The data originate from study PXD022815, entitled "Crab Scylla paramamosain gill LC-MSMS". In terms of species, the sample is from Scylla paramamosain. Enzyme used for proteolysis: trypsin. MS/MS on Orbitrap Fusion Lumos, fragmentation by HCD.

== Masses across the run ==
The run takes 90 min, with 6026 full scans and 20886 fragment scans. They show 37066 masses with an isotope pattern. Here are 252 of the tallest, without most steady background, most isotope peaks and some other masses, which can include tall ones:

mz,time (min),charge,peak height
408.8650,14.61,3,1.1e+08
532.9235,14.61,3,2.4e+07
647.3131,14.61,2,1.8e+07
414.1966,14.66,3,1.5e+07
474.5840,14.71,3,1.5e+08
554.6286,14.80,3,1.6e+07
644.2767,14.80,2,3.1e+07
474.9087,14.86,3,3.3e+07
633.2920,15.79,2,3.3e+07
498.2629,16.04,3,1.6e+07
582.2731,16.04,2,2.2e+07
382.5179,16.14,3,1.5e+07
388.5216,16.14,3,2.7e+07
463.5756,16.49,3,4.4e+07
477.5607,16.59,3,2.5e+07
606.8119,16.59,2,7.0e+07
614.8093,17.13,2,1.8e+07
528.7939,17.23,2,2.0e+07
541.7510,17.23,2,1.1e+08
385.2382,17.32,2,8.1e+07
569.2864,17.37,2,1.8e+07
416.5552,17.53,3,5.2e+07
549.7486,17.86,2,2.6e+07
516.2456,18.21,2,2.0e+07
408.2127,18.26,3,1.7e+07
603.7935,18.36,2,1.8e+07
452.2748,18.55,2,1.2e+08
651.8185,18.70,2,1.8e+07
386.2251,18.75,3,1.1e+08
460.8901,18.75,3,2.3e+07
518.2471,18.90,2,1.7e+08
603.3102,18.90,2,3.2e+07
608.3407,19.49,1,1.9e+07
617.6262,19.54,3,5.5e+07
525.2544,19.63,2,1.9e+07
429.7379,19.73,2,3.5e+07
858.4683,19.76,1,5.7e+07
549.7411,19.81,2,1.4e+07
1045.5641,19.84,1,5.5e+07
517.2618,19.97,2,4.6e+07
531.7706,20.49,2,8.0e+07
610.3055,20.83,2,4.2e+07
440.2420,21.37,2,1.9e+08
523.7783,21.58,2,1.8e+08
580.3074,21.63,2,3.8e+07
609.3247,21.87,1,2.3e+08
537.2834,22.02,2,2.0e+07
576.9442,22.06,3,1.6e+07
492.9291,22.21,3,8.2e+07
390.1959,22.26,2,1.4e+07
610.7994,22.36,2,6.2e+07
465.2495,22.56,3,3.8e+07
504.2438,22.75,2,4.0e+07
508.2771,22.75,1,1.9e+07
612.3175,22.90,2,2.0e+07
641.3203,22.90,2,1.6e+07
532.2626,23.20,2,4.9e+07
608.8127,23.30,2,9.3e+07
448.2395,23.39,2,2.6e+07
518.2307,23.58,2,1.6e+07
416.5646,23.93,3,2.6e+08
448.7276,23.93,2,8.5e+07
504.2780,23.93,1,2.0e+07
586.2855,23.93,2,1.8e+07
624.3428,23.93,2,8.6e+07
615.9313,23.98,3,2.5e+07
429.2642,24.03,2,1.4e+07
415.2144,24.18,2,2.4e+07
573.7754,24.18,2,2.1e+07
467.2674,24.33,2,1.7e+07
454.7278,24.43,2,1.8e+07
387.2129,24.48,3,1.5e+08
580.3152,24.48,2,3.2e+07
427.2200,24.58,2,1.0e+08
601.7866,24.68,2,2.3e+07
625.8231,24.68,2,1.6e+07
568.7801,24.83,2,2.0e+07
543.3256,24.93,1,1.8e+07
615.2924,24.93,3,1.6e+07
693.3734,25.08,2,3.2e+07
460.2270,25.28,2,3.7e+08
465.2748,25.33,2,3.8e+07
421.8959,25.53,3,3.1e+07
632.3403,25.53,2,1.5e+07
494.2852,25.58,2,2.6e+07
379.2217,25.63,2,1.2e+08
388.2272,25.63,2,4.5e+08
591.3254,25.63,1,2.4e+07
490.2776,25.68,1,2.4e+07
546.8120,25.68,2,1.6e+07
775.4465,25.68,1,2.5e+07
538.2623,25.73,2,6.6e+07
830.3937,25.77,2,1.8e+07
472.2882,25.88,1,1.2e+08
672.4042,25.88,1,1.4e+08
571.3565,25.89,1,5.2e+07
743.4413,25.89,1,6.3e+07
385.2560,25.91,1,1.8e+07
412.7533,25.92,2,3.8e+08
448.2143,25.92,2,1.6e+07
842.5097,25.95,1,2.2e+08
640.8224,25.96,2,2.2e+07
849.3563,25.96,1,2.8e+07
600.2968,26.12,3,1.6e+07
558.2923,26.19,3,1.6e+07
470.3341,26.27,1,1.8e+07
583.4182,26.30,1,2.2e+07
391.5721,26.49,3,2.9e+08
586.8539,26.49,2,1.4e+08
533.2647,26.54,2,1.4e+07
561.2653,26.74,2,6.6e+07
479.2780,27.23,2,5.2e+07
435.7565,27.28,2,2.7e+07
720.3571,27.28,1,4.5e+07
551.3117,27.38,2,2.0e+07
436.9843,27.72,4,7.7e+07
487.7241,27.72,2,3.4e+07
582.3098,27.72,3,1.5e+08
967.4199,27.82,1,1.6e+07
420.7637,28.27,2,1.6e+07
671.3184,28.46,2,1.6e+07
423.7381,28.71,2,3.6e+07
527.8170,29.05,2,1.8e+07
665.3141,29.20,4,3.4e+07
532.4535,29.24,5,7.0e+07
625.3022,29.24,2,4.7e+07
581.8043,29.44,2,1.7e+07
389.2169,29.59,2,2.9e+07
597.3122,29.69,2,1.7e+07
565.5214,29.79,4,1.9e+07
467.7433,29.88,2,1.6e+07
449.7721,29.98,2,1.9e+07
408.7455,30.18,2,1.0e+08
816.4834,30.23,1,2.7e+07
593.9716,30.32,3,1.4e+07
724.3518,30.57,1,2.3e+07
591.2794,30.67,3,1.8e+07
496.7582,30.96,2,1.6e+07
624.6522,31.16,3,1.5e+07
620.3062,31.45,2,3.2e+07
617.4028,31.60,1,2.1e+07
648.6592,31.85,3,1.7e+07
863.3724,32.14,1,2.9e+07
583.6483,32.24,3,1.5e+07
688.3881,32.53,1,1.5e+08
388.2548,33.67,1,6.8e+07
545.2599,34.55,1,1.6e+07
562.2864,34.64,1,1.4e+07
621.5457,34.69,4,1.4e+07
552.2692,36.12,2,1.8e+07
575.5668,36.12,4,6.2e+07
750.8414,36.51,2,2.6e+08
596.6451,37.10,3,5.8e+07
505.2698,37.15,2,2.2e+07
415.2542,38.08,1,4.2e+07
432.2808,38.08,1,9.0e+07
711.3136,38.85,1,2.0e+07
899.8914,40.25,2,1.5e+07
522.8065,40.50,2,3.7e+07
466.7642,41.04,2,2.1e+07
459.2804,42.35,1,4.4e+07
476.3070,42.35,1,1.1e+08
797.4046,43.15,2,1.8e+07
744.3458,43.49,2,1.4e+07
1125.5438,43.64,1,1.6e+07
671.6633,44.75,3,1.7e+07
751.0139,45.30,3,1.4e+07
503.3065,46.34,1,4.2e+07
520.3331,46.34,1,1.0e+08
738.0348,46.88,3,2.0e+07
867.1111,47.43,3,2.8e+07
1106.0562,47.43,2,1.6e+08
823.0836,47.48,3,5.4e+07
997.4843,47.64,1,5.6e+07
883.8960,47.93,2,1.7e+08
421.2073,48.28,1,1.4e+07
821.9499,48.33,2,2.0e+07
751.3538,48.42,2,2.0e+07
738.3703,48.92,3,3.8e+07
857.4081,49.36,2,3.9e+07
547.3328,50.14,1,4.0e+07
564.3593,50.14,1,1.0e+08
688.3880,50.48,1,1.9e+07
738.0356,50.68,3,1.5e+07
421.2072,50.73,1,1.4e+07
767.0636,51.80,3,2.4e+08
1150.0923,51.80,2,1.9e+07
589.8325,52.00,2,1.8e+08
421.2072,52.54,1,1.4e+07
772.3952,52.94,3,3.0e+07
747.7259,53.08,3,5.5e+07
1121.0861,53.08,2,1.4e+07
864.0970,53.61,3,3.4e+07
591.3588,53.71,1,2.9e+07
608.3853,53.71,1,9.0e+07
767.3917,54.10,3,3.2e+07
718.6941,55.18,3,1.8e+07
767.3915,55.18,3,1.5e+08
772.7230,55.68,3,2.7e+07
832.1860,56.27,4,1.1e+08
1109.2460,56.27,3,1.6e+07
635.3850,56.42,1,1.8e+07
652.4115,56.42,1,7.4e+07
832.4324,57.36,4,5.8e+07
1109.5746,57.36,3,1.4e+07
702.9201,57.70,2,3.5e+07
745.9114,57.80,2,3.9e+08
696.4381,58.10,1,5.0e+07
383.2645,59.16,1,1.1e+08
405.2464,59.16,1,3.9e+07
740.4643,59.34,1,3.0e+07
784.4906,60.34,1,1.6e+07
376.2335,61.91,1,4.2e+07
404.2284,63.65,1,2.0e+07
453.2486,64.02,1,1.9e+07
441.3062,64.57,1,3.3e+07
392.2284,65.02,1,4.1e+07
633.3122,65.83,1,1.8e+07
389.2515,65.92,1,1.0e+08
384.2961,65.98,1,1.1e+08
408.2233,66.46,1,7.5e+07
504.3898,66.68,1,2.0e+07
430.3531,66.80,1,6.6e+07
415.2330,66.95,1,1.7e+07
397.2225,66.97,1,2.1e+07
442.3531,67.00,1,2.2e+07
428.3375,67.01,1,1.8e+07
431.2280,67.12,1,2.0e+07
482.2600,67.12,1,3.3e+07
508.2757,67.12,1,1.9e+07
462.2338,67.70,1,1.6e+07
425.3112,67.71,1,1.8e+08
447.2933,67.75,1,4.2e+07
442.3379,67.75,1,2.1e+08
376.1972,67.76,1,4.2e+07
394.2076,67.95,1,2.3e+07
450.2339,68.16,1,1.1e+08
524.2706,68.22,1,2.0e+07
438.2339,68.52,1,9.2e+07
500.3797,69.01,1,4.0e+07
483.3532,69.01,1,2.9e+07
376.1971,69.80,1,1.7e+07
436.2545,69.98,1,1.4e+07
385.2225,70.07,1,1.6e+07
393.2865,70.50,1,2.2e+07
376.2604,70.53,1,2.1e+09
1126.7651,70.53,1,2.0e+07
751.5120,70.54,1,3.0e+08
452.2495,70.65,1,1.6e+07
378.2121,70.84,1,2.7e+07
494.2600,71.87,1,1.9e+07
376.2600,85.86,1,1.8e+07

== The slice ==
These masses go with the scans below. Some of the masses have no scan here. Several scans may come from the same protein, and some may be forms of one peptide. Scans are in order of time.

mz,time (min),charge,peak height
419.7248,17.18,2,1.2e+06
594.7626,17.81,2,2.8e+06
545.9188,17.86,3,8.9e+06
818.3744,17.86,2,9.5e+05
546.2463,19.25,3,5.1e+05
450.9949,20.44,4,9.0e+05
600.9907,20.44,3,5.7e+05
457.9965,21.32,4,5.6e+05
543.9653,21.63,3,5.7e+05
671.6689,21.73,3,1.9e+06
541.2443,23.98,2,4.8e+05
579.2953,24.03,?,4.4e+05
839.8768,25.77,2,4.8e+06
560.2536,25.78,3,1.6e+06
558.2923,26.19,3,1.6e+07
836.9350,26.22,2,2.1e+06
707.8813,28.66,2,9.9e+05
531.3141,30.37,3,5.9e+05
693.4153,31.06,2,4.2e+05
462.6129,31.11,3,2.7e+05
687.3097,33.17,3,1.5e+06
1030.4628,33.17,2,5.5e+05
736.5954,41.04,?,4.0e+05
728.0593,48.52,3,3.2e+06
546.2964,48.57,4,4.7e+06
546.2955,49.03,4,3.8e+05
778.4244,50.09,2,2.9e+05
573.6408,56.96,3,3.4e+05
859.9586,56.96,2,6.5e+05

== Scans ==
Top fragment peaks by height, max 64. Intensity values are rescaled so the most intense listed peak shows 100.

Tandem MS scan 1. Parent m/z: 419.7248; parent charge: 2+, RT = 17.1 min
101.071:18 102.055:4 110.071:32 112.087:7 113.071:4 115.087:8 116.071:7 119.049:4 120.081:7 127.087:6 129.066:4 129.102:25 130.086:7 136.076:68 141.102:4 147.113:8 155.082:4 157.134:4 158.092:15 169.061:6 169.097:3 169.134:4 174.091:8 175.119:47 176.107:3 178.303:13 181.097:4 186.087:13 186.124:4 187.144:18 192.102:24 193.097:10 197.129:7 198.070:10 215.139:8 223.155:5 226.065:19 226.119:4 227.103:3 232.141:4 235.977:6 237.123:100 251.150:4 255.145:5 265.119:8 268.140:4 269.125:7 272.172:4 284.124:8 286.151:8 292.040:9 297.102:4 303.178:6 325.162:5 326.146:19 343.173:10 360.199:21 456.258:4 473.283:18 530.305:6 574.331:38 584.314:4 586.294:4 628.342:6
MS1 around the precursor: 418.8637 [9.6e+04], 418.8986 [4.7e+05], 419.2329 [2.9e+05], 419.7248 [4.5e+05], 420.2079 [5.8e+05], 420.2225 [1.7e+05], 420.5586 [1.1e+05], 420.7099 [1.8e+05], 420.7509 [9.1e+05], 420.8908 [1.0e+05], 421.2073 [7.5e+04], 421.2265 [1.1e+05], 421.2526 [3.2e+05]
Peptide: TYTLGQR
Match confidence: almost certain, 98%
Protein: Chitin-binding type-4 domain-containing protein (O3P69_002488, A0AAW0UNA1)
Assignments: [(101.071, "immonium Q"), (112.087, "immonium R-NH3"), (136.076, "immonium Y"), (158.092, "y1-NH3+"), (175.119, "y1+"), (186.087, "int(GQ)"), (187.144, "int(TL-CO)"), (197.129, "int(TL-H2O)"), (215.139, "int(TL)"), (237.123, "a2+"), (265.119, "b2+"), (286.151, "y2-NH3+"), (303.178, "y2+"), (343.173, "y3-NH3+"), (360.199, "y3+"), (456.258, "y4-NH3+"), (473.283, "y4+"), (574.331, "y5+")]

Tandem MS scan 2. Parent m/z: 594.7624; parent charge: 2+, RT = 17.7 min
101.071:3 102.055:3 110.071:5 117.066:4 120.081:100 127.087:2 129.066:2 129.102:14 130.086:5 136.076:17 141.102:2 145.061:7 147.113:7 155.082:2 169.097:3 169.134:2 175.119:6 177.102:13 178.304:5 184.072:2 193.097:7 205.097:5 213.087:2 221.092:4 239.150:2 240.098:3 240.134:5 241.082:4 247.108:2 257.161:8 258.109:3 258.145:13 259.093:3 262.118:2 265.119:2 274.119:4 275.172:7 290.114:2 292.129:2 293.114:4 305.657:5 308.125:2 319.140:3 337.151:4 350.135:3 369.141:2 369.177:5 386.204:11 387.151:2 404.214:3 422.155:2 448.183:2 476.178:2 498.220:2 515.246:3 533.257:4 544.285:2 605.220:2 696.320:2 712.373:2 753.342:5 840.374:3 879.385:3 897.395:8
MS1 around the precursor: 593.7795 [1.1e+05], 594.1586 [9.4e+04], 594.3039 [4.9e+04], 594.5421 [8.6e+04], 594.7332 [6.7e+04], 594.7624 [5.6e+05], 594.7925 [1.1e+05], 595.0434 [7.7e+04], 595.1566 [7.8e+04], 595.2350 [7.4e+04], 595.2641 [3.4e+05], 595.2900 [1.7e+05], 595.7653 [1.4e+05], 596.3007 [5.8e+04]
Peptide: SGFGSGYEEQK
Match confidence: almost certain, 99%
Protein: Chitin-binding type-4 domain-containing protein (O3P69_002488, A0AAW0UNA1)
Assignments: [(101.071, "immonium Q"), (102.055, "immonium E"), (117.066, "a2+"), (120.081, "immonium F"), (129.102, "y1-H2O+"), (130.086, "y1-NH3+"), (136.076, "immonium Y"), (145.061, "b2+"), (147.113, "y1+"), (177.102, "int(GF-CO)"), (193.097, "int(GY-CO)"), (205.097, "int(GF)"), (221.092, "int(GY)"), (240.098, "int(EQ-H2O)"), (241.082, "int(EE-H2O)"), (257.161, "y2-H2O+"), (258.109, "int(EQ)"), (258.145, "y2-NH3+"), (259.093, "int(EE)"), (262.118, "int(GFG)"), (265.119, "int(YE-CO)"), (274.119, "b3-H2O+"), (275.172, "y2+"), (290.114, "int(SGY-H2O)"), (292.129, "b3+"), (293.114, "int(YE)"), (308.125, "int(SGY)"), (350.135, "int(GYE)"), (369.141, "int(EEQ-H2O)"), (386.204, "y3-H2O+"), (387.151, "int(EEQ)"), (404.214, "y3+"), (422.155, "int(YEE)"), (515.246, "y4-H2O+"), (533.257, "y4+"), (696.320, "y5+"), (753.342, "y6+"), (840.374, "y7+"), (879.385, "y8-H2O+"), (897.395, "y8+")]

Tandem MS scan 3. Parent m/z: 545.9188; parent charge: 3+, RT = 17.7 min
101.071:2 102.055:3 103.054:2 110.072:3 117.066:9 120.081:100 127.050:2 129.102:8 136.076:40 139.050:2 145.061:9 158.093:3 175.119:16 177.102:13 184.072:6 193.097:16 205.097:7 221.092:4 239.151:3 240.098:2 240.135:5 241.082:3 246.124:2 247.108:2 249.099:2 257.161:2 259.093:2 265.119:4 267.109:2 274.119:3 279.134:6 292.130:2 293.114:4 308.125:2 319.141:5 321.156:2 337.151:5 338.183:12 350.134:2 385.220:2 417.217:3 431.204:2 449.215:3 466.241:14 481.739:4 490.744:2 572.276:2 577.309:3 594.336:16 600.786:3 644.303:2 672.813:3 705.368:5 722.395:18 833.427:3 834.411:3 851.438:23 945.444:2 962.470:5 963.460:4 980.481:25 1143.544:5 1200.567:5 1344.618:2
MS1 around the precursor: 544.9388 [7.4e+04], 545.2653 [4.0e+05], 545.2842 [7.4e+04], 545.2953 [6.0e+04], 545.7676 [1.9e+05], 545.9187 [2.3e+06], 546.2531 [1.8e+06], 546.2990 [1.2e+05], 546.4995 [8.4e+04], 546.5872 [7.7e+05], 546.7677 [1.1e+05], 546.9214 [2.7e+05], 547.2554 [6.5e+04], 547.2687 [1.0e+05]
Compared with scan 2, the neutral mass is about 447.22 Da heavier. The peaks in common include scan 2's b2+ and b3+. Shifted by that mass: that scan's y1+ to 594.336 (y4+ here), y2+ to 722.395 (y5+ here), y3+ to 851.438 (y6+ here), y4+ to 980.481 (y7+ here), y5+ to 1143.544 (y8+ here).
Peptide: SGFGSGYEEQKQYR
Match confidence: almost certain, 99%
Protein: Chitin-binding type-4 domain-containing protein (O3P69_002488, A0AAW0UNA1)
Assignments: [(101.071, "immonium Q"), (102.055, "immonium E"), (117.066, "a2+"), (120.081, "immonium F"), (127.050, "b2-H2O+"), (136.076, "immonium Y"), (145.061, "b2+"), (158.093, "y1-NH3+"), (175.119, "y1+"), (177.102, "int(GF-CO)"), (193.097, "int(GY-CO)"), (205.097, "int(GF)"), (221.092, "int(GY)"), (241.082, "int(EE-H2O)"), (257.161, "int(QK)"), (259.093, "int(EE)"), (265.119, "int(YE-CO)"), (274.119, "b3-H2O+"), (292.130, "b3+"), (293.114, "int(YE)"), (308.125, "int(SGY)"), (321.156, "y2-NH3+"), (338.183, "y2+"), (350.134, "int(GYE)"), (385.220, "int(QKQ)"), (417.217, "y6-H2O++"), (449.215, "y3-NH3+"), (466.241, "y3+"), (481.739, "y7-H2O++"), (490.744, "y7++"), (572.276, "y8++"), (577.309, "y4-NH3+"), (594.336, "y4+"), (600.786, "y9++"), (644.303, "y10++"), (672.813, "y11++"), (705.368, "y5-NH3+"), (722.395, "y5+"), (833.427, "y6-H2O+"), (834.411, "y6-NH3+"), (851.438, "y6+"), (962.470, "y7-H2O+"), (963.460, "y7-NH3+"), (980.481, "y7+"), (1143.544, "y8+"), (1200.567, "y9+"), (1344.618, "y11+")]

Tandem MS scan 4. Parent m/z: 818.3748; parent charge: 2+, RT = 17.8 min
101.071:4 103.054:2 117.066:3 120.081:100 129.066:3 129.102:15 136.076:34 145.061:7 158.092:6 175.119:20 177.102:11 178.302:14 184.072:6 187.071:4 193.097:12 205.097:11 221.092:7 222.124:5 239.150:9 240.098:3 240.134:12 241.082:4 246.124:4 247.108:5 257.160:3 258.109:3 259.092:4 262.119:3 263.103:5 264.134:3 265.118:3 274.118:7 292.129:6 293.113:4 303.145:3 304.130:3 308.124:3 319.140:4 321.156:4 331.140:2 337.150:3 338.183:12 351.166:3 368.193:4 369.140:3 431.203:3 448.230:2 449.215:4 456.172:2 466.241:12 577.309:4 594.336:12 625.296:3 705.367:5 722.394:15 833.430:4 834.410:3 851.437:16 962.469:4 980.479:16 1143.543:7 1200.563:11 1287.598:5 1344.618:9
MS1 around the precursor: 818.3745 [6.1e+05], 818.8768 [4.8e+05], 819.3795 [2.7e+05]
The same neutral mass as scan 3, at another charge and at about the same time. Recurring here: scan 3's y3+, y4+, y5+, y6+, y7+, y8+, y9+ and y11+.
Peptide: SGFGSGYEEQKQYR
Match confidence: almost certain, 99%
Protein: Chitin-binding type-4 domain-containing protein (O3P69_002488, A0AAW0UNA1)
Assignments: [(101.071, "immonium Q"), (117.066, "a2+"), (120.081, "immonium F"), (136.076, "immonium Y"), (145.061, "b2+"), (158.092, "y1-NH3+"), (175.119, "y1+"), (177.102, "int(GF-CO)"), (193.097, "int(GY-CO)"), (205.097, "int(GF)"), (221.092, "int(GY)"), (240.098, "int(EQ-H2O)"), (241.082, "int(EE-H2O)"), (257.160, "int(QK)"), (258.109, "int(EQ)"), (259.092, "int(EE)"), (262.119, "int(GFG)"), (264.134, "a3+"), (265.118, "int(YE-CO)"), (274.118, "b3-H2O+"), (292.129, "b3+"), (293.113, "int(YE)"), (308.124, "int(SGY)"), (321.156, "y2-NH3+"), (331.140, "b4-H2O+"), (338.183, "y2+"), (448.230, "y3-H2O+"), (449.215, "y3-NH3+"), (466.241, "y3+"), (577.309, "y4-NH3+"), (594.336, "y4+"), (705.367, "y5-NH3+"), (722.394, "y5+"), (833.430, "y6-H2O+"), (834.410, "y6-NH3+"), (851.437, "y6+"), (962.469, "y7-H2O+"), (980.479, "y7+"), (1143.543, "y8+"), (1200.563, "y9+"), (1287.598, "y10+"), (1344.618, "y11+")]

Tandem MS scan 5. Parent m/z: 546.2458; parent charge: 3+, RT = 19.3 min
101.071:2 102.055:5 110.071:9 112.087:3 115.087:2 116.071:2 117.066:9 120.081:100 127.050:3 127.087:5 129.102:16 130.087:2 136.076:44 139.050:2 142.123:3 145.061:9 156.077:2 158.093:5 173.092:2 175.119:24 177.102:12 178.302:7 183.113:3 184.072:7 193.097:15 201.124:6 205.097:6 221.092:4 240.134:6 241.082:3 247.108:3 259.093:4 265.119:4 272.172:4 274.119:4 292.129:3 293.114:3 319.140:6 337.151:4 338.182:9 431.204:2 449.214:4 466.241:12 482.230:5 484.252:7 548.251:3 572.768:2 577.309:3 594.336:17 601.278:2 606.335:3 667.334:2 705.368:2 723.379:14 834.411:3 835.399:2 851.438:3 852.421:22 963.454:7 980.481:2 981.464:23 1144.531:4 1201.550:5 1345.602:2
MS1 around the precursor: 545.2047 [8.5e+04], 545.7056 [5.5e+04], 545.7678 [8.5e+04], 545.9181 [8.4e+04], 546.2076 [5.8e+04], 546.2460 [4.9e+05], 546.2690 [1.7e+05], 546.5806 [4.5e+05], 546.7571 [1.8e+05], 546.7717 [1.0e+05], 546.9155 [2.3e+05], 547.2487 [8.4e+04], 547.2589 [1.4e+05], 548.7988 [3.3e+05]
Relative to scan 4, this peptide measures about 0.98 Da heavier. Recurring here: that scan's b2+, b3+, y1+, y2+, y3+ and y4+. Shifted by that mass: scan 4's y5+ to 723.379, y6+ to 852.421, y7+ to 981.464, y8+ to 1144.531, y9+ to 1201.550.
Peptide: SGFGSGYEEQ(+0.98)KQYR
Match confidence: almost certain, 99%
Protein: Chitin-binding type-4 domain-containing protein (O3P69_002488, A0AAW0UNA1)
Assignments: [(101.071, "immonium Q"), (102.055, "immonium E"), (112.087, "immonium R-NH3"), (117.066, "a2+"), (120.081, "immonium F"), (127.050, "b2-H2O+"), (136.076, "immonium Y"), (145.061, "b2+"), (158.093, "y1-NH3+"), (175.119, "y1+"), (177.102, "int(GF-CO)"), (193.097, "int(GY-CO)"), (205.097, "int(GF)"), (221.092, "int(GY)"), (241.082, "int(EE-H2O)"), (259.093, "int(EE)"), (265.119, "int(YE-CO)"), (274.119, "b3-H2O+"), (292.129, "b3+"), (293.114, "int(YE)"), (338.182, "y2+"), (449.214, "y3-NH3+"), (466.241, "y3+"), (482.230, "y7-H2O++"), (572.768, "y8++"), (577.309, "y4-NH3+"), (594.336, "y4+"), (601.278, "y9++"), (723.379, "y5+"), (834.411, "y6-H2O+"), (835.399, "y6-NH3+"), (852.421, "y6+"), (963.454, "y7-H2O+"), (981.464, "y7+"), (1144.531, "y8+"), (1201.550, "y9+"), (1345.602, "y11+")]

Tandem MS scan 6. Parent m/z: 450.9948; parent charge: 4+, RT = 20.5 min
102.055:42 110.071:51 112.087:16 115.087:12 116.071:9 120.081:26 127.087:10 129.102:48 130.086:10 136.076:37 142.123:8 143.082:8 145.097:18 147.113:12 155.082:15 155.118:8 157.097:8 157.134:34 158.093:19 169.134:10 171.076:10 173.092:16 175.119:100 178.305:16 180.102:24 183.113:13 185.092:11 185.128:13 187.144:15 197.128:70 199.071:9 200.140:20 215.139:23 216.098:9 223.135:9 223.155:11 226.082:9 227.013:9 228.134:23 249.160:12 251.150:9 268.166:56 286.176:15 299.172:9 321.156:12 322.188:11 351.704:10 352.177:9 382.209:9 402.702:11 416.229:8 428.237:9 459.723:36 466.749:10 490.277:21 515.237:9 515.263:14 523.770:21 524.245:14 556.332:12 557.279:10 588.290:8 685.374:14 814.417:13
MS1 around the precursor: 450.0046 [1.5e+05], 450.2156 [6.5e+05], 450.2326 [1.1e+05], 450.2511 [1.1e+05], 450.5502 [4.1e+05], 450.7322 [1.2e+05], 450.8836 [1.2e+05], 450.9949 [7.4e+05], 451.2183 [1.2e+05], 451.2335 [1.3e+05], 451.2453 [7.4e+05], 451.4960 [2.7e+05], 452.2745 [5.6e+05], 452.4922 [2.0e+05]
Peptide: LTAINLENTEENRRK
Match confidence: almost certain, 99%
Protein: Fructose-bisphosphate aldolase (O3P69_001657, A0AAW0UYP4)
Assignments: [(102.055, "immonium E"), (112.087, "immonium R-NH3"), (129.102, "y1-H2O+"), (130.086, "y1-NH3+"), (147.113, "y1+"), (187.144, "a2+"), (197.128, "b2-H2O+"), (215.139, "b2+"), (268.166, "b3-H2O+"), (286.176, "b3+"), (299.172, "int(AIN)"), (351.704, "y5++"), (416.229, "y6++"), (466.749, "y7++"), (515.263, "y8-NH3++"), (523.770, "y8++"), (556.332, "y4-NH3+"), (588.290, "y9++"), (685.374, "y5-NH3+"), (814.417, "y6-NH3+")]

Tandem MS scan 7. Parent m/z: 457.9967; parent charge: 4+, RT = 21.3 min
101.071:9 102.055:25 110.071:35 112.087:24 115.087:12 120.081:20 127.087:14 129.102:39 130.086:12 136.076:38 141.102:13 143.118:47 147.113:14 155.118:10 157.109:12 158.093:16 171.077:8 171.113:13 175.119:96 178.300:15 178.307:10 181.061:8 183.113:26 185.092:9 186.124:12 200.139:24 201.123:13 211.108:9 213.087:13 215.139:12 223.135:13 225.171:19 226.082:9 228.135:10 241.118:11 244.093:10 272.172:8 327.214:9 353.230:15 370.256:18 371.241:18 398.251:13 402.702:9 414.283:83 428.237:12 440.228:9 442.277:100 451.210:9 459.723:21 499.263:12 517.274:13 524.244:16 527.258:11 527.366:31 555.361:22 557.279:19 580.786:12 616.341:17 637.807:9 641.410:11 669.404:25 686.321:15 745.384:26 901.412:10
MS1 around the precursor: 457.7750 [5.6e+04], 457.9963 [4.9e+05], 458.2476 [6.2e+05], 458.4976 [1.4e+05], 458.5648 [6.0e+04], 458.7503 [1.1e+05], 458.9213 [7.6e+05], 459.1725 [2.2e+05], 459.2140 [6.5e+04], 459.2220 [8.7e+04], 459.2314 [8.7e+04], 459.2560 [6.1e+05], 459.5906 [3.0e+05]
Peptide: RLTAINLENTEENRR
Match confidence: almost certain, 99%
Protein: Fructose-bisphosphate aldolase (O3P69_001657, A0AAW0UYP4)
Assignments: [(102.055, "immonium E"), (112.087, "immonium R-NH3"), (127.087, "b2-NH3++"), (157.109, "y1-H2O+"), (158.093, "y1-NH3+"), (175.119, "y1+"), (186.124, "b3++"), (223.135, "y3++"), (353.230, "b3-H2O+"), (371.241, "b3+"), (402.702, "y6++"), (414.283, "a4+"), (428.237, "y3-NH3+"), (442.277, "b4+"), (451.210, "y7-NH3++"), (459.723, "y7++"), (524.244, "y8++"), (527.366, "a5+"), (555.361, "b5+"), (557.279, "y4-NH3+"), (580.786, "y9++"), (637.807, "y10++"), (641.410, "a6+"), (669.404, "b6+"), (686.321, "y5-NH3+"), (901.412, "y7-NH3+")]

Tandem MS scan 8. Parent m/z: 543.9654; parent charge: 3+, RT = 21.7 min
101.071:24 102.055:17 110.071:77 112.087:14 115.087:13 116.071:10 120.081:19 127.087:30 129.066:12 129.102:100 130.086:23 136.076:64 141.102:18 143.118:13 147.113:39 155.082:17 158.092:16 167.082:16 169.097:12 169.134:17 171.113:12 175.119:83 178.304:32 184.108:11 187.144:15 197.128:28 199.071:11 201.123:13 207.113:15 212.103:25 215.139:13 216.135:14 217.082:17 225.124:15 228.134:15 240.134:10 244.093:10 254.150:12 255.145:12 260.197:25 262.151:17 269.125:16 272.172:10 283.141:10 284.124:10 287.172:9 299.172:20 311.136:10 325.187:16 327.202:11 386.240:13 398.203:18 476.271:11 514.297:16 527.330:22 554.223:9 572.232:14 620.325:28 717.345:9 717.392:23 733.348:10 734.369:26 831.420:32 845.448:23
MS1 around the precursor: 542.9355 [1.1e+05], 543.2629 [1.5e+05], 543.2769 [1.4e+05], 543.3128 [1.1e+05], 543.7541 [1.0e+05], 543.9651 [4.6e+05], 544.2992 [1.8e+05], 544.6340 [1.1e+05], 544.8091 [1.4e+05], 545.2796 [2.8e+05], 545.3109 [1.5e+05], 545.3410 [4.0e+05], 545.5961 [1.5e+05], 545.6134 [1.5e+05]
Peptide: SKAVQLTAPNGSSEIK
Match confidence: almost certain, 99%
Protein: Chitin-binding type-4 domain-containing protein (O3P69_002488, A0AAW0UNA1)
Assignments: [(101.071, "immonium Q"), (102.055, "immonium E"), (129.102, "y1-H2O+"), (130.086, "y1-NH3+"), (147.113, "y1+"), (216.135, "b2+"), (260.197, "y2+"), (287.172, "b3+"), (386.240, "b4+"), (476.271, "y4+"), (514.297, "b5+"), (620.325, "y6+"), (717.345, "y7-NH3+"), (734.369, "y7+"), (831.420, "y8+")]

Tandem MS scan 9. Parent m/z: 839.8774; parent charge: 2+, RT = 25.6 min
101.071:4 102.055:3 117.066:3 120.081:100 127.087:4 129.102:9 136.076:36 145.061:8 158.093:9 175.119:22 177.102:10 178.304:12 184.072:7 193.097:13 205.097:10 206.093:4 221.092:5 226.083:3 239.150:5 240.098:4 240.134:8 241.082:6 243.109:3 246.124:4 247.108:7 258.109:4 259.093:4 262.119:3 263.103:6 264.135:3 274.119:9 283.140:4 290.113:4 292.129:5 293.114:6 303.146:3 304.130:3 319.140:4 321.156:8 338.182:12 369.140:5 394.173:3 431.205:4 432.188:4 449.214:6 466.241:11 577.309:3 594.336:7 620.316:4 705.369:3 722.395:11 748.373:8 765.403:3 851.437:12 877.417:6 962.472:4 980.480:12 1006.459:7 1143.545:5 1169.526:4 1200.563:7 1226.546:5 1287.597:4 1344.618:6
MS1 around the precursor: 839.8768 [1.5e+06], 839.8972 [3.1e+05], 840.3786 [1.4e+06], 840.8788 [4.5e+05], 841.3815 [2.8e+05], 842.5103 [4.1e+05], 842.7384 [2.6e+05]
Peptide: unidentified

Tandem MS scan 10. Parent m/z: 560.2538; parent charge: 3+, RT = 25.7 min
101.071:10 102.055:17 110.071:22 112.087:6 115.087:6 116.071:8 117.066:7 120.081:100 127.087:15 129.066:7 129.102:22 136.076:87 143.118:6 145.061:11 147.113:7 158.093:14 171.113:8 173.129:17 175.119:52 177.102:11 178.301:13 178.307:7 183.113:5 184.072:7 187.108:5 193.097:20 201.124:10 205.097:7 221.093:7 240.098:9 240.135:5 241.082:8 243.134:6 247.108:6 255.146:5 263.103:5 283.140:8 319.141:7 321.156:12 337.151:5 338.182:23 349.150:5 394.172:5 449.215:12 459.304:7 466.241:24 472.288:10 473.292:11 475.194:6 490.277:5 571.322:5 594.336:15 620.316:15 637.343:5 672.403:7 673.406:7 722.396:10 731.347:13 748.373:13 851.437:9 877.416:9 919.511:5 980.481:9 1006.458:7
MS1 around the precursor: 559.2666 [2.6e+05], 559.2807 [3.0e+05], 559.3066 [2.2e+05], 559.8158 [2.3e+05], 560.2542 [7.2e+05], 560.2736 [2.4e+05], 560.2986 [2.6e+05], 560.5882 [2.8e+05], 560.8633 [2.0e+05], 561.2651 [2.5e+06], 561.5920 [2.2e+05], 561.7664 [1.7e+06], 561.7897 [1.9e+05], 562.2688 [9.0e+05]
Peptide: no reliable match

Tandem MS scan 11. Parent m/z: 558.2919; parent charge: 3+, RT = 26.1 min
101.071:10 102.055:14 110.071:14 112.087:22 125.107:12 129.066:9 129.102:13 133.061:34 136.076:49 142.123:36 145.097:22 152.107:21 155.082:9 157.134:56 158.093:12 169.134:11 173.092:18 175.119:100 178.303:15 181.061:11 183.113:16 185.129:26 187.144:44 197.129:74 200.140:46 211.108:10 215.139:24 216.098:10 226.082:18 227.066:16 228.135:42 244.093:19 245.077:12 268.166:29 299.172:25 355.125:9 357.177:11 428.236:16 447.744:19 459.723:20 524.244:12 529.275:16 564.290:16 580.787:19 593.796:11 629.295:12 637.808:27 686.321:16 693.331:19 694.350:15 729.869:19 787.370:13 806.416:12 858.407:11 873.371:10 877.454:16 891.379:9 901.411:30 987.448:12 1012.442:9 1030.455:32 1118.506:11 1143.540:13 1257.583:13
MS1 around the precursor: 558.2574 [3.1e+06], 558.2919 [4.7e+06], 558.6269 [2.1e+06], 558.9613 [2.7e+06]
Against scan 6, the neutral mass is about 128.10 Da lighter. Shared peaks include scan 6's b2+. Shifted by that mass, divided by the ion's charge: that scan's y8++ to 459.723 (y7++ here), y9++ to 524.244 (y8++ here).
Peptide: LTAINLENTEENRR
Match confidence: almost certain, 99%
Protein: Fructose-bisphosphate aldolase (O3P69_001657, A0AAW0UYP4)
Assignments: [(102.055, "immonium E"), (112.087, "immonium R-NH3"), (145.097, "int(TA-CO)"), (155.082, "int(TA-H2O)"), (157.134, "int(AI-CO)"), (158.093, "y1-NH3+"), (173.092, "int(TA)"), (175.119, "y1+"), (185.129, "int(AI)"), (187.144, "a2+"), (197.129, "b2-H2O+"), (200.140, "int(IN-CO)"), (215.139, "b2+"), (216.098, "int(NT)"), (226.082, "int(EN-H2O)"), (228.135, "int(IN)"), (244.093, "int(EN)"), (268.166, "b3-H2O+"), (299.172, "int(AIN)"), (357.177, "int(NLE)"), (428.236, "y3-NH3+"), (459.723, "y7++"), (524.244, "y8++"), (580.787, "y9++"), (629.295, "y10-NH3++"), (637.808, "y10++"), (686.321, "y5-NH3+"), (694.350, "y11++"), (729.869, "y12++"), (787.370, "y6-NH3+"), (901.411, "y7-NH3+"), (1030.455, "y8-NH3+"), (1143.540, "y9-NH3+"), (1257.583, "y10-NH3+")]

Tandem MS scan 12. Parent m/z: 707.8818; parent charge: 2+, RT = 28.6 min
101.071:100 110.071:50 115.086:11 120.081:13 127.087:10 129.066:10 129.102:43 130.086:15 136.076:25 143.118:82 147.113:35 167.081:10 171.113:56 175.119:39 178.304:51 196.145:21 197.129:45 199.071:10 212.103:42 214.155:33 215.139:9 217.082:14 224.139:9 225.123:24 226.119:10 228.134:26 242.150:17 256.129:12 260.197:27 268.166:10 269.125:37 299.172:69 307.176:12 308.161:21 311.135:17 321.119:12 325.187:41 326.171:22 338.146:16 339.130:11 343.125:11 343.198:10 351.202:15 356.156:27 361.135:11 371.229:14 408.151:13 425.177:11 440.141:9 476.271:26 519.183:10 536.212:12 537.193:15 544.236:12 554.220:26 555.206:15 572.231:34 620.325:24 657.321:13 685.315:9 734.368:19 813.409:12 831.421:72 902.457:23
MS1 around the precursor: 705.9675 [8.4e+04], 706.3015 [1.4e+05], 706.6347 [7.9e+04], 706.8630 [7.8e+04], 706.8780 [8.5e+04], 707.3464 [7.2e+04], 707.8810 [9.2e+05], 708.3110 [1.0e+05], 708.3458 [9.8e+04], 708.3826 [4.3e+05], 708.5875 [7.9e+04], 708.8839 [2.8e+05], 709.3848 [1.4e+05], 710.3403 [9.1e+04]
Compared with scan 8, the neutral mass is about 215.13 Da lighter. The peaks in common include that scan's y1+, y2+, y4+, y6+, y7+ and y8+. Moved by the same mass: scan 8's b4+ to 171.113 (b2+ here), b5+ to 299.172 (b3+ here).
Peptide: AVQLTAPNGSSEIK
Match confidence: almost certain, 99%
Protein: Chitin-binding type-4 domain-containing protein (O3P69_002488, A0AAW0UNA1)
Assignments: [(101.071, "immonium Q"), (129.102, "y1-H2O+"), (130.086, "y1-NH3+"), (143.118, "a2+"), (147.113, "y1+"), (171.113, "b2+"), (260.197, "y2+"), (269.125, "int(PNG)"), (299.172, "b3+"), (325.187, "int(QLT-H2O)"), (343.198, "int(QLT)"), (356.156, "int(PNGS)"), (361.135, "int(GSSE)"), (371.229, "y3-H2O+"), (476.271, "y4+"), (572.231, "int(PNGSSE)"), (620.325, "y6+"), (734.368, "y7+"), (813.409, "y8-H2O+"), (831.421, "y8+"), (902.457, "y9+")]

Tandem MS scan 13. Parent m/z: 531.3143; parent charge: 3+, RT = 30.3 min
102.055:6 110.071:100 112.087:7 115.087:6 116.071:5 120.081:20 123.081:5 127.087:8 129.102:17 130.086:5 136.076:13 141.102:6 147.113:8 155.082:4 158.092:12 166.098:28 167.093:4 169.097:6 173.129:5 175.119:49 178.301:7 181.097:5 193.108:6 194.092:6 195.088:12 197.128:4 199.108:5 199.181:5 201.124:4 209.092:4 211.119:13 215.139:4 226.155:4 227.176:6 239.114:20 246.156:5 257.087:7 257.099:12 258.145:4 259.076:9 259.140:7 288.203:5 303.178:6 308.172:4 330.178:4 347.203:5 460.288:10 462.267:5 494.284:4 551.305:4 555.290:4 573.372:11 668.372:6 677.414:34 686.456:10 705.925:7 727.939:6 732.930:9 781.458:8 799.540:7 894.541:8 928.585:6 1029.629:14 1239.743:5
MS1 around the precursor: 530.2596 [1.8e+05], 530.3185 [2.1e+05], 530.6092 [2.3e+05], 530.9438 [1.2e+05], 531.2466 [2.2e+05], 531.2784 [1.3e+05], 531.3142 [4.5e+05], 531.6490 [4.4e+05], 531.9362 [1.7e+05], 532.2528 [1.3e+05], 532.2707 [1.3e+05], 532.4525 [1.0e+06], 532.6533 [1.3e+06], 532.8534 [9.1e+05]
Peptide: HTPARTEIIILATR
Match confidence: almost certain, 99%
Protein: 40S ribosomal protein S3 (O3P69_017014, A0AAW0TU93)
Assignments: [(102.055, "immonium E"), (110.071, "immonium H"), (112.087, "immonium R-NH3"), (141.102, "int(PA-CO)"), (158.092, "y1-NH3+"), (169.097, "int(PA)"), (175.119, "y1+"), (181.097, "int(TP-H2O)"), (199.108, "int(TP)"), (199.181, "int(II-CO)"), (211.119, "a2+"), (227.176, "int(II)"), (239.114, "b2+"), (259.140, "y2-NH3+"), (308.172, "a3+"), (330.178, "y3-NH3+"), (347.203, "y3+"), (460.288, "y4+"), (555.290, "int(PARTE)"), (573.372, "y5+"), (668.372, "int(PARTEI)"), (677.414, "y12++"), (686.456, "y6+"), (727.939, "y13++"), (799.540, "y7+"), (928.585, "y8+"), (1029.629, "y9+"), (1239.743, "y11-NH3+")]

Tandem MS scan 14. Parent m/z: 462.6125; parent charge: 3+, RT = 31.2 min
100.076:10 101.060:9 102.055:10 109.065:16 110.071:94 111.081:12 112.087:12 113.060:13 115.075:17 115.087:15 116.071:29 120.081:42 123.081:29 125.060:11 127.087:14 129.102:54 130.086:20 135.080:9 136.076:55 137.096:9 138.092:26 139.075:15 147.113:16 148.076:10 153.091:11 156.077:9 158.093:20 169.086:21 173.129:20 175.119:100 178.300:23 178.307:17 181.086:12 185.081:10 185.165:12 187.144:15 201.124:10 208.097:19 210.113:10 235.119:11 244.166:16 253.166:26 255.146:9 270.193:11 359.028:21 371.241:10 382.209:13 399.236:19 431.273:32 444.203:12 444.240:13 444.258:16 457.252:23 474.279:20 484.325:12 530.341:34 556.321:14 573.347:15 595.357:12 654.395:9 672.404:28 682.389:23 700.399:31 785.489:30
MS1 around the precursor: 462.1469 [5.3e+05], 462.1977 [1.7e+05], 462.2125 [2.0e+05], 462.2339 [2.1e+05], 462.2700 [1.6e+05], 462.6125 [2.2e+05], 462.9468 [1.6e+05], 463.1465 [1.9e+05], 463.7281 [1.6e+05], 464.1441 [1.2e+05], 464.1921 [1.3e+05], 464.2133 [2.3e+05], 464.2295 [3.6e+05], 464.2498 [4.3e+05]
Peptide: IRELTSLVQK(+43.01)R
Match confidence: highly likely, 90%
Protein: 40S ribosomal protein S3 (O3P69_017014, A0AAW0TU93)
Assignments: [(102.055, "immonium E"), (112.087, "immonium R-NH3"), (127.087, "b2-NH3++"), (158.093, "y1-NH3+"), (175.119, "y1+"), (253.166, "b2-NH3+"), (270.193, "b2+"), (371.241, "a3+"), (382.209, "b3-NH3+"), (399.236, "b3+"), (457.252, "y3-NH3+"), (474.279, "y3+"), (556.321, "y4-NH3+"), (573.347, "y4+"), (595.357, "b5-H2O+"), (672.404, "a6+"), (682.389, "b6-H2O+"), (700.399, "b6+")]

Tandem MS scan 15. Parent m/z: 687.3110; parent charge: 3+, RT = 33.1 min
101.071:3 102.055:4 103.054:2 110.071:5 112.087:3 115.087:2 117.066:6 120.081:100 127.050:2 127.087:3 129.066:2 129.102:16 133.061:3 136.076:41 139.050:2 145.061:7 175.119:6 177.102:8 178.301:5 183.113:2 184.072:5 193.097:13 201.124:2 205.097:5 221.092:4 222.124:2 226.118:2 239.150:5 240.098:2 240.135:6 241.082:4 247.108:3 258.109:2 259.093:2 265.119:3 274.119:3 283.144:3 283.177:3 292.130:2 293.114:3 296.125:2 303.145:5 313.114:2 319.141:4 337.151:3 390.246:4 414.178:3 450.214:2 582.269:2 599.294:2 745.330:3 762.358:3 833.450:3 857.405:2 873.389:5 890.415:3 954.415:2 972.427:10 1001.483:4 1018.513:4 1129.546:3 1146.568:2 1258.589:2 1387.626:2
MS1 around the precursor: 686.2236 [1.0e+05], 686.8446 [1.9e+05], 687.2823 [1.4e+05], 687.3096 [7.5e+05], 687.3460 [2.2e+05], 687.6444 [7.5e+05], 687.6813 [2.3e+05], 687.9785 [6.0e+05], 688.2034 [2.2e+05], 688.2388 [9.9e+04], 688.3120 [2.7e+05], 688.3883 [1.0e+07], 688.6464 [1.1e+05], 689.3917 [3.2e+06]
Relative to scan 4, the neutral mass is about 424.18 Da heavier. Shared peaks include that scan's b2+ and b3+. Moved by the same mass: scan 4's y1+ to 599.294 (y4+ here), y2+ to 762.358 (y5+ here), y3+ to 890.415 (y6+ here), y4+ to 1018.513 (y7+ here), y5+ to 1146.568 (y8+ here).
Peptide: SGFGSGYEEQKQYRFYN
Match confidence: almost certain, 99%
Protein: Chitin-binding type-4 domain-containing protein (O3P69_002488, A0AAW0UNA1)
Assignments: [(101.071, "immonium Q"), (102.055, "immonium E"), (112.087, "immonium R-NH3"), (117.066, "a2+"), (120.081, "immonium F"), (127.050, "b2-H2O+"), (133.061, "y1+"), (136.076, "immonium Y"), (145.061, "b2+"), (177.102, "int(GF-CO)"), (193.097, "int(GY-CO)"), (205.097, "int(GF)"), (221.092, "int(GY)"), (240.098, "int(EQ-H2O)"), (241.082, "int(EE-H2O)"), (258.109, "int(EQ)"), (259.093, "int(EE)"), (265.119, "int(YE-CO)"), (274.119, "b3-H2O+"), (292.130, "b3+"), (293.114, "int(YE)"), (296.125, "y2+"), (582.269, "y4-NH3+"), (599.294, "y4+"), (745.330, "y5-NH3+"), (762.358, "y5+"), (873.389, "y6-NH3+"), (890.415, "y6+"), (1001.483, "y7-NH3+"), (1018.513, "y7+"), (1129.546, "y8-NH3+"), (1146.568, "y8+"), (1258.589, "y9-NH3+"), (1387.626, "y10-NH3+")]

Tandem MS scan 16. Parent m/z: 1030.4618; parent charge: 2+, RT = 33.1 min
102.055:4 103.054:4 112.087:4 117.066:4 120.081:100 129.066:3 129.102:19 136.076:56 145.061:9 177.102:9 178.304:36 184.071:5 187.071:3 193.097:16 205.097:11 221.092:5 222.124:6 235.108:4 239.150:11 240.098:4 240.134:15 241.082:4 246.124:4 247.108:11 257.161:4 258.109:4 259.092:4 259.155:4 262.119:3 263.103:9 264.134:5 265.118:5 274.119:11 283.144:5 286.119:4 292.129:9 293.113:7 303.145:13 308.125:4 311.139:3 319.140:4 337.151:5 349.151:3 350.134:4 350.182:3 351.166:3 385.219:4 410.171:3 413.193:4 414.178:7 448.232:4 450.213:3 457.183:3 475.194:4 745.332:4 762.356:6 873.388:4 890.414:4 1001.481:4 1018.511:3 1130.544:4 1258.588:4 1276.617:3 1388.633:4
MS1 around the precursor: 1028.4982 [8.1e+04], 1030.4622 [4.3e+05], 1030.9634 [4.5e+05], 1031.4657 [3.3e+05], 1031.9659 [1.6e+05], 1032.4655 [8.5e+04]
The same neutral mass as scan 15, at another charge and at about the same time. Shared peaks include scan 15's b2+, b3+, y5+, y6+ and y7+.
Peptide: SGFGSGYEEQKQYRFYN
Match confidence: highly likely, 90%
Protein: Chitin-binding type-4 domain-containing protein (O3P69_002488, A0AAW0UNA1)
Assignments: [(102.055, "immonium E"), (112.087, "immonium R-NH3"), (117.066, "a2+"), (120.081, "immonium F"), (136.076, "immonium Y"), (145.061, "b2+"), (177.102, "int(GF-CO)"), (193.097, "int(GY-CO)"), (205.097, "int(GF)"), (221.092, "int(GY)"), (240.098, "int(EQ-H2O)"), (241.082, "int(EE-H2O)"), (257.161, "int(QK)"), (258.109, "int(EQ)"), (259.092, "int(EE)"), (262.119, "int(GFG)"), (264.134, "a3+"), (265.118, "int(YE-CO)"), (274.119, "b3-H2O+"), (283.144, "int(FY-CO)"), (292.129, "b3+"), (293.113, "int(YE)"), (308.125, "int(SGY)"), (311.139, "int(FY)"), (349.151, "b4+"), (350.134, "int(GYE)"), (385.219, "int(QKQ)"), (448.232, "int(QYR)"), (475.194, "b6-H2O+"), (745.332, "y5-NH3+"), (762.356, "y5+"), (873.388, "y6-NH3+"), (890.414, "y6+"), (1001.481, "y7-NH3+"), (1018.511, "y7+"), (1258.588, "y9-NH3+")]

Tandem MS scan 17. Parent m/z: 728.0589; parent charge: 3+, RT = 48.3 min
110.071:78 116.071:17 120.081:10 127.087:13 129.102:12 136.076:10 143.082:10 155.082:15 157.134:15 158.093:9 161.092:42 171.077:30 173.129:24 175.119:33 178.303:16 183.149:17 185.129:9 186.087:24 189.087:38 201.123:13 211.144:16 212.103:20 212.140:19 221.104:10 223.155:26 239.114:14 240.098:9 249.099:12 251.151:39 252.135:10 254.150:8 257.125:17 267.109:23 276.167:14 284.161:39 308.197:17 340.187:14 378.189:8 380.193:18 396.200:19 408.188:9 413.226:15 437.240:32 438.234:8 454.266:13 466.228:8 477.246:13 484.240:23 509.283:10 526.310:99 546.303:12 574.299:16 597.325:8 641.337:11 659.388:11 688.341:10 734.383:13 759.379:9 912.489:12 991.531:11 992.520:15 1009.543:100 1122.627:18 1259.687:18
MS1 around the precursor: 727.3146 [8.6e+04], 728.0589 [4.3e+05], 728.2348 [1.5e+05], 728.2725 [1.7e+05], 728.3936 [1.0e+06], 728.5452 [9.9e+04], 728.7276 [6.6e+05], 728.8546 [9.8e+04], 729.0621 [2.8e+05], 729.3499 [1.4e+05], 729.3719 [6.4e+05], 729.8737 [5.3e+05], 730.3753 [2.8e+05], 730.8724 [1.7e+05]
Peptide: TSLAGGPPLEHLPSALDLHTR
Match confidence: almost certain, 99%
Protein: Chitin-binding type-4 domain-containing protein (O3P69_002488, A0AAW0UNA1)
Assignments: [(110.071, "immonium H"), (127.087, "int(GP-CO)"), (155.082, "int(GP)"), (157.134, "int(LA-CO)"), (158.093, "y1-NH3+"), (161.092, "a2+"), (171.077, "b2-H2O+"), (173.129, "int(SL-CO)"), (175.119, "y1+"), (183.149, "int(PL-CO)"), (185.129, "int(LA)"), (186.087, "int(AGG)"), (189.087, "b2+"), (201.123, "int(SL)"), (211.144, "int(PL)"), (212.103, "int(GGP)"), (221.104, "int(HT-H2O)"), (223.155, "int(HL-CO)"), (239.114, "int(HT)"), (249.099, "int(EH-H2O)"), (251.151, "int(HL)"), (252.135, "int(GPP)"), (267.109, "int(EH)"), (276.167, "y2+"), (284.161, "b3-H2O+"), (308.197, "int(PPL)"), (340.187, "int(PLE)"), (380.193, "int(LEH)"), (396.200, "y3-NH3+"), (413.226, "y3+"), (437.240, "int(PPLE)"), (477.246, "int(PLEH)"), (484.240, "int(PSALD)"), (509.283, "y4-NH3+"), (526.310, "y4+"), (574.299, "int(PPLEH)"), (597.325, "int(PSALDL)"), (641.337, "y5+"), (912.489, "y8+"), (991.531, "y9-H2O+"), (992.520, "y9-NH3+"), (1009.543, "y9+"), (1122.627, "y10+"), (1259.687, "y11+")]

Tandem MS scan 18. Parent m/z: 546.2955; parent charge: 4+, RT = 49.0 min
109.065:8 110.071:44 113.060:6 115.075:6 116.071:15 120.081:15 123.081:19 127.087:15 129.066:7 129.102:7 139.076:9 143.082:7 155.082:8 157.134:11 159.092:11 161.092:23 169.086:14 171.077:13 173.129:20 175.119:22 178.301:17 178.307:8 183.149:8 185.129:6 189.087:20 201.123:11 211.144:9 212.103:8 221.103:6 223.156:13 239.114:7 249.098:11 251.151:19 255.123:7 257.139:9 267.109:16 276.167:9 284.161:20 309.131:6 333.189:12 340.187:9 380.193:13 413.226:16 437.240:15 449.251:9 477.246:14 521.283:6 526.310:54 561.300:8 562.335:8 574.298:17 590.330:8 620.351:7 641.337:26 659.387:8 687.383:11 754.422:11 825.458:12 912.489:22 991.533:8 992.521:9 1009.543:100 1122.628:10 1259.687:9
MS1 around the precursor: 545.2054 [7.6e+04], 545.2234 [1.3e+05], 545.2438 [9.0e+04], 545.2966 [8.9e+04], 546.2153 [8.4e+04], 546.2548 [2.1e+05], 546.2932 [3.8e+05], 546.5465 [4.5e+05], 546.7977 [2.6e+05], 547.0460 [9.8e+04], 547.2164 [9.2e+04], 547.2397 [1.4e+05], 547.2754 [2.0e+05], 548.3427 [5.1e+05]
The same neutral mass as scan 17, in a different charge state. Shared peaks include that scan's y2+, y3+, y4+, y5+, y8+, y9+, y10+ and y11+.
Peptide: TSLAGGPPLEHLPSALDLHTR
Match confidence: almost certain, 99%
Protein: Chitin-binding type-4 domain-containing protein (O3P69_002488, A0AAW0UNA1)
Assignments: [(110.071, "immonium H"), (127.087, "int(GP-CO)"), (129.066, "int(AG)"), (155.082, "int(GP)"), (157.134, "int(LA-CO)"), (161.092, "a2+"), (171.077, "b2-H2O+"), (173.129, "int(SL-CO)"), (175.119, "y1+"), (183.149, "int(PL-CO)"), (185.129, "int(LA)"), (189.087, "b2+"), (201.123, "int(SL)"), (211.144, "int(PL)"), (212.103, "int(GGP)"), (221.103, "int(HT-H2O)"), (223.156, "int(HL-CO)"), (239.114, "int(HT)"), (249.098, "int(EH-H2O)"), (251.151, "int(HL)"), (267.109, "int(EH)"), (276.167, "y2+"), (284.161, "b3-H2O+"), (340.187, "int(PLE)"), (380.193, "int(LEH)"), (413.226, "y3+"), (437.240, "int(PPLE)"), (477.246, "int(PLEH)"), (526.310, "y4+"), (574.298, "int(PPLEH)"), (590.330, "int(PLEHL)"), (641.337, "y5+"), (687.383, "int(PPLEHL)"), (754.422, "y6+"), (825.458, "y7+"), (912.489, "y8+"), (991.533, "y9-H2O+"), (992.521, "y9-NH3+"), (1009.543, "y9+"), (1122.628, "y10+"), (1259.687, "y11+")]

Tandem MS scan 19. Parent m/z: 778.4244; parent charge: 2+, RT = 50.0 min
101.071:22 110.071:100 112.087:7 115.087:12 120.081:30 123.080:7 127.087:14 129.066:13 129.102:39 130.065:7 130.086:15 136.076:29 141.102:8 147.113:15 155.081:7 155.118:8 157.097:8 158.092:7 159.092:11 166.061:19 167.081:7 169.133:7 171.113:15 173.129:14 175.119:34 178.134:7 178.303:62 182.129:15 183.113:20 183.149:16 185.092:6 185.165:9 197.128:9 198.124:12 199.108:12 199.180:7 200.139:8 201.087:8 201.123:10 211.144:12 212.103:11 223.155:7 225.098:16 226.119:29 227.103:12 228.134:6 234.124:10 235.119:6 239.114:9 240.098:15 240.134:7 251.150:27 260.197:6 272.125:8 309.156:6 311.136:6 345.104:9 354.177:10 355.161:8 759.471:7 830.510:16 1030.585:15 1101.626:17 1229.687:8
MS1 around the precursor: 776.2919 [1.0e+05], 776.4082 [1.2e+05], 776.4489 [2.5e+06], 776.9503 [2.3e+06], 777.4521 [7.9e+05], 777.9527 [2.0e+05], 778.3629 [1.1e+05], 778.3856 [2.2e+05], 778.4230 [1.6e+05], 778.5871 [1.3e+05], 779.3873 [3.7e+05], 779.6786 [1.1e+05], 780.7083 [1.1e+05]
Peptide: TPQQAAEATVLALSR
Match confidence: highly likely, 90%
Protein: Fructose-bisphosphate aldolase (O3P69_001657, A0AAW0UYP4)
Assignments: [(101.071, "immonium Q"), (112.087, "immonium R-NH3"), (158.092, "y1-NH3+"), (171.113, "a2+"), (175.119, "y1+"), (199.108, "b2+"), (309.156, "b3-H2O+"), (759.471, "y7+"), (830.510, "y8+"), (1030.585, "y10+"), (1101.626, "y11+"), (1229.687, "y12+")]

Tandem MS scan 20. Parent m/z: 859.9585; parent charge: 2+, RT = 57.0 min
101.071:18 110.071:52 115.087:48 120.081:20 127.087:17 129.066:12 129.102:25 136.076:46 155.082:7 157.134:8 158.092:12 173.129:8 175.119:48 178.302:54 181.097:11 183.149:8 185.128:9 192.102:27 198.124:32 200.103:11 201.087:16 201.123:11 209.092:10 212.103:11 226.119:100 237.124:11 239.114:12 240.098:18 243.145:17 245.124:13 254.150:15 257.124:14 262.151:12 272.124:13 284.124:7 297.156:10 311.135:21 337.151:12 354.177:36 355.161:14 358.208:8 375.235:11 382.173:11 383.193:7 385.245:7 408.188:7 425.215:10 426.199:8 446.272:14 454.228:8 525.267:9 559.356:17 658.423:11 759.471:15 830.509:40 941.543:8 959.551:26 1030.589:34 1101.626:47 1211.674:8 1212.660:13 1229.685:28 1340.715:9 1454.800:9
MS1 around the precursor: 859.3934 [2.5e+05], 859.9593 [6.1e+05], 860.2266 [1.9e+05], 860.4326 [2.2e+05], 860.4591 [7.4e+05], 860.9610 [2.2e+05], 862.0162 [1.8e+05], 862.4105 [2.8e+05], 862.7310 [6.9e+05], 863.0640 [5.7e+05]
Against scan 19, this peptide measures about 163.07 Da heavier. Shared peaks include that scan's y1+, y7+, y8+, y10+, y11+ and y12+.
Peptide: YTPQQAAEATVLALSR
Match confidence: almost certain, 99%
Protein: Fructose-bisphosphate aldolase (O3P69_001657, A0AAW0UYP4)
Assignments: [(101.071, "immonium Q"), (136.076, "immonium Y"), (158.092, "y1-NH3+"), (175.119, "y1+"), (237.124, "a2+"), (245.124, "y2-NH3+"), (262.151, "y2+"), (272.124, "int(AAE)"), (354.177, "int(PQQ)"), (358.208, "y3-NH3+"), (375.235, "y3+"), (385.245, "int(ATVL)"), (425.215, "int(PQQA)"), (446.272, "y4+"), (559.356, "y5+"), (658.423, "y6+"), (759.471, "y7+"), (830.509, "y8+"), (941.543, "y9-H2O+"), (959.551, "y9+"), (1030.589, "y10+"), (1101.626, "y11+"), (1211.674, "y12-H2O+"), (1212.660, "y12-NH3+"), (1229.685, "y12+"), (1340.715, "y13-NH3+"), (1454.800, "y14+")]

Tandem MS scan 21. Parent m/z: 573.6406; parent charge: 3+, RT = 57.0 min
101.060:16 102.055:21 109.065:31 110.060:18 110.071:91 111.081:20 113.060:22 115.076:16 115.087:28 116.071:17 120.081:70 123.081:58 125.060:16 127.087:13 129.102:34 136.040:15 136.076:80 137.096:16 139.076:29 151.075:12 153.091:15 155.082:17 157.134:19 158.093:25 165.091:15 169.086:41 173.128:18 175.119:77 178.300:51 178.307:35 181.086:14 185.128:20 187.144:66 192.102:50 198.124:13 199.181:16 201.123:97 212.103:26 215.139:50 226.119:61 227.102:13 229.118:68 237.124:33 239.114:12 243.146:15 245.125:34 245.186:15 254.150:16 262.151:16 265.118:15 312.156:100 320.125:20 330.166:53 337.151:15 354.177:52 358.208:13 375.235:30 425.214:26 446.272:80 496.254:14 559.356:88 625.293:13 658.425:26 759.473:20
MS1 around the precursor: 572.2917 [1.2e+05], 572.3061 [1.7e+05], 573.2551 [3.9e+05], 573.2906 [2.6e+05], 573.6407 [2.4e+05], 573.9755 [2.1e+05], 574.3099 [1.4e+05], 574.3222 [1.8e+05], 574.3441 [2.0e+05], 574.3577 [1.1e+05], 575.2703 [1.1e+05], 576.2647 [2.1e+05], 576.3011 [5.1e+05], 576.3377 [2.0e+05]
Same neutral mass as scan 20, at another charge and at about the same time. The peaks in common include that scan's y1+, y2+, y3+, y4+, y5+, y6+ and y7+.
Peptide: YTPQQAAEATVLALSR
Match confidence: almost certain, 99%
Protein: Fructose-bisphosphate aldolase (O3P69_001657, A0AAW0UYP4)
Assignments: [(102.055, "immonium E"), (136.076, "immonium Y"), (158.093, "y1-NH3+"), (175.119, "y1+"), (237.124, "a2+"), (245.125, "y2-NH3+"), (262.151, "y2+"), (265.118, "b2+"), (354.177, "int(PQQ)"), (358.208, "y3-NH3+"), (375.235, "y3+"), (425.214, "int(PQQA)"), (446.272, "y4+"), (496.254, "int(PQQAA)"), (559.356, "y5+"), (625.293, "int(PQQAAE)"), (658.425, "y6+"), (759.473, "y7+")]

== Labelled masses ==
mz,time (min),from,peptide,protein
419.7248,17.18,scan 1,TYTLGQR,Chitin-binding type-4 domain-containing protein (A0AAW0UNA1)
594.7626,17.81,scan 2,SGFGSGYEEQK,Chitin-binding type-4 domain-containing protein (A0AAW0UNA1)
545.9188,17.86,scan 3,SGFGSGYEEQKQYR,Chitin-binding type-4 domain-containing protein (A0AAW0UNA1)
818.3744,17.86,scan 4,SGFGSGYEEQKQYR,Chitin-binding type-4 domain-containing protein (A0AAW0UNA1)
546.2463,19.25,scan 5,SGFGSGYEEQ(+0.98)KQYR,Chitin-binding type-4 domain-containing protein (A0AAW0UNA1)
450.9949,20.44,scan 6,LTAINLENTEENRRK,Fructose-bisphosphate aldolase (A0AAW0UYP4)
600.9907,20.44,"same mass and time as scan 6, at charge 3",LTAINLENTEENRRK,Fructose-bisphosphate aldolase (A0AAW0UYP4)
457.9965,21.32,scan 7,RLTAINLENTEENRR,Fructose-bisphosphate aldolase (A0AAW0UYP4)
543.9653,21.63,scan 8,SKAVQLTAPNGSSEIK,Chitin-binding type-4 domain-containing protein (A0AAW0UNA1)
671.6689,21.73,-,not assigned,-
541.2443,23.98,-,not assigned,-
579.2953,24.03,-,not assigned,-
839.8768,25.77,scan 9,not assigned,-
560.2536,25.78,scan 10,not assigned,-
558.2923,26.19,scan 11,LTAINLENTEENRR,Fructose-bisphosphate aldolase (A0AAW0UYP4)
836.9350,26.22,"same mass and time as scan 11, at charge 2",LTAINLENTEENRR,Fructose-bisphosphate aldolase (A0AAW0UYP4)
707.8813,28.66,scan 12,AVQLTAPNGSSEIK,Chitin-binding type-4 domain-containing protein (A0AAW0UNA1)
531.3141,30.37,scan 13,HTPARTEIIILATR,40S ribosomal protein S3 (A0AAW0TU93)
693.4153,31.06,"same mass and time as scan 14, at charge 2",IRELTSLVQK(+43.01)R,40S ribosomal protein S3 (A0AAW0TU93)
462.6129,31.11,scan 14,IRELTSLVQK(+43.01)R,40S ribosomal protein S3 (A0AAW0TU93)
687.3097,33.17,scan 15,SGFGSGYEEQKQYRFYN,Chitin-binding type-4 domain-containing protein (A0AAW0UNA1)
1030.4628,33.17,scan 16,SGFGSGYEEQKQYRFYN,Chitin-binding type-4 domain-containing protein (A0AAW0UNA1)
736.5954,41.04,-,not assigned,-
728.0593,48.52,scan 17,TSLAGGPPLEHLPSALDLHTR,Chitin-binding type-4 domain-containing protein (A0AAW0UNA1)
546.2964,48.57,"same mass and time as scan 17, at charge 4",TSLAGGPPLEHLPSALDLHTR,Chitin-binding type-4 domain-containing protein (A0AAW0UNA1)
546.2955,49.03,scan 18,TSLAGGPPLEHLPSALDLHTR,Chitin-binding type-4 domain-containing protein (A0AAW0UNA1)
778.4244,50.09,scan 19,TPQQAAEATVLALSR,Fructose-bisphosphate aldolase (A0AAW0UYP4)
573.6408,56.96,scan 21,YTPQQAAEATVLALSR,Fructose-bisphosphate aldolase (A0AAW0UYP4)
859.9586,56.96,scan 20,YTPQQAAEATVLALSR,Fructose-bisphosphate aldolase (A0AAW0UYP4)

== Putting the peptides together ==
- Scans 1, 2, 3, 4, 5, 8, 12, 15, 16, 17 and 18: 7 peptides of Chitin-binding type-4 domain-containing protein (O3P69_002488, A0AAW0UNA1). These scans cover residues 88-94, 140-155 and 202-239 of its 239 residues.
- Scans 6, 7, 11, 19, 20 and 21: 5 peptides of Fructose-bisphosphate aldolase (O3P69_001657, A0AAW0UYP4). These scans cover residues 43-58 and 244-259 of its 363 residues.
- Scans 13 and 14: 2 peptides of 40S ribosomal protein S3 (O3P69_017014, A0AAW0TU93). These scans cover residues 41-54 and 66-76 of its 247 residues.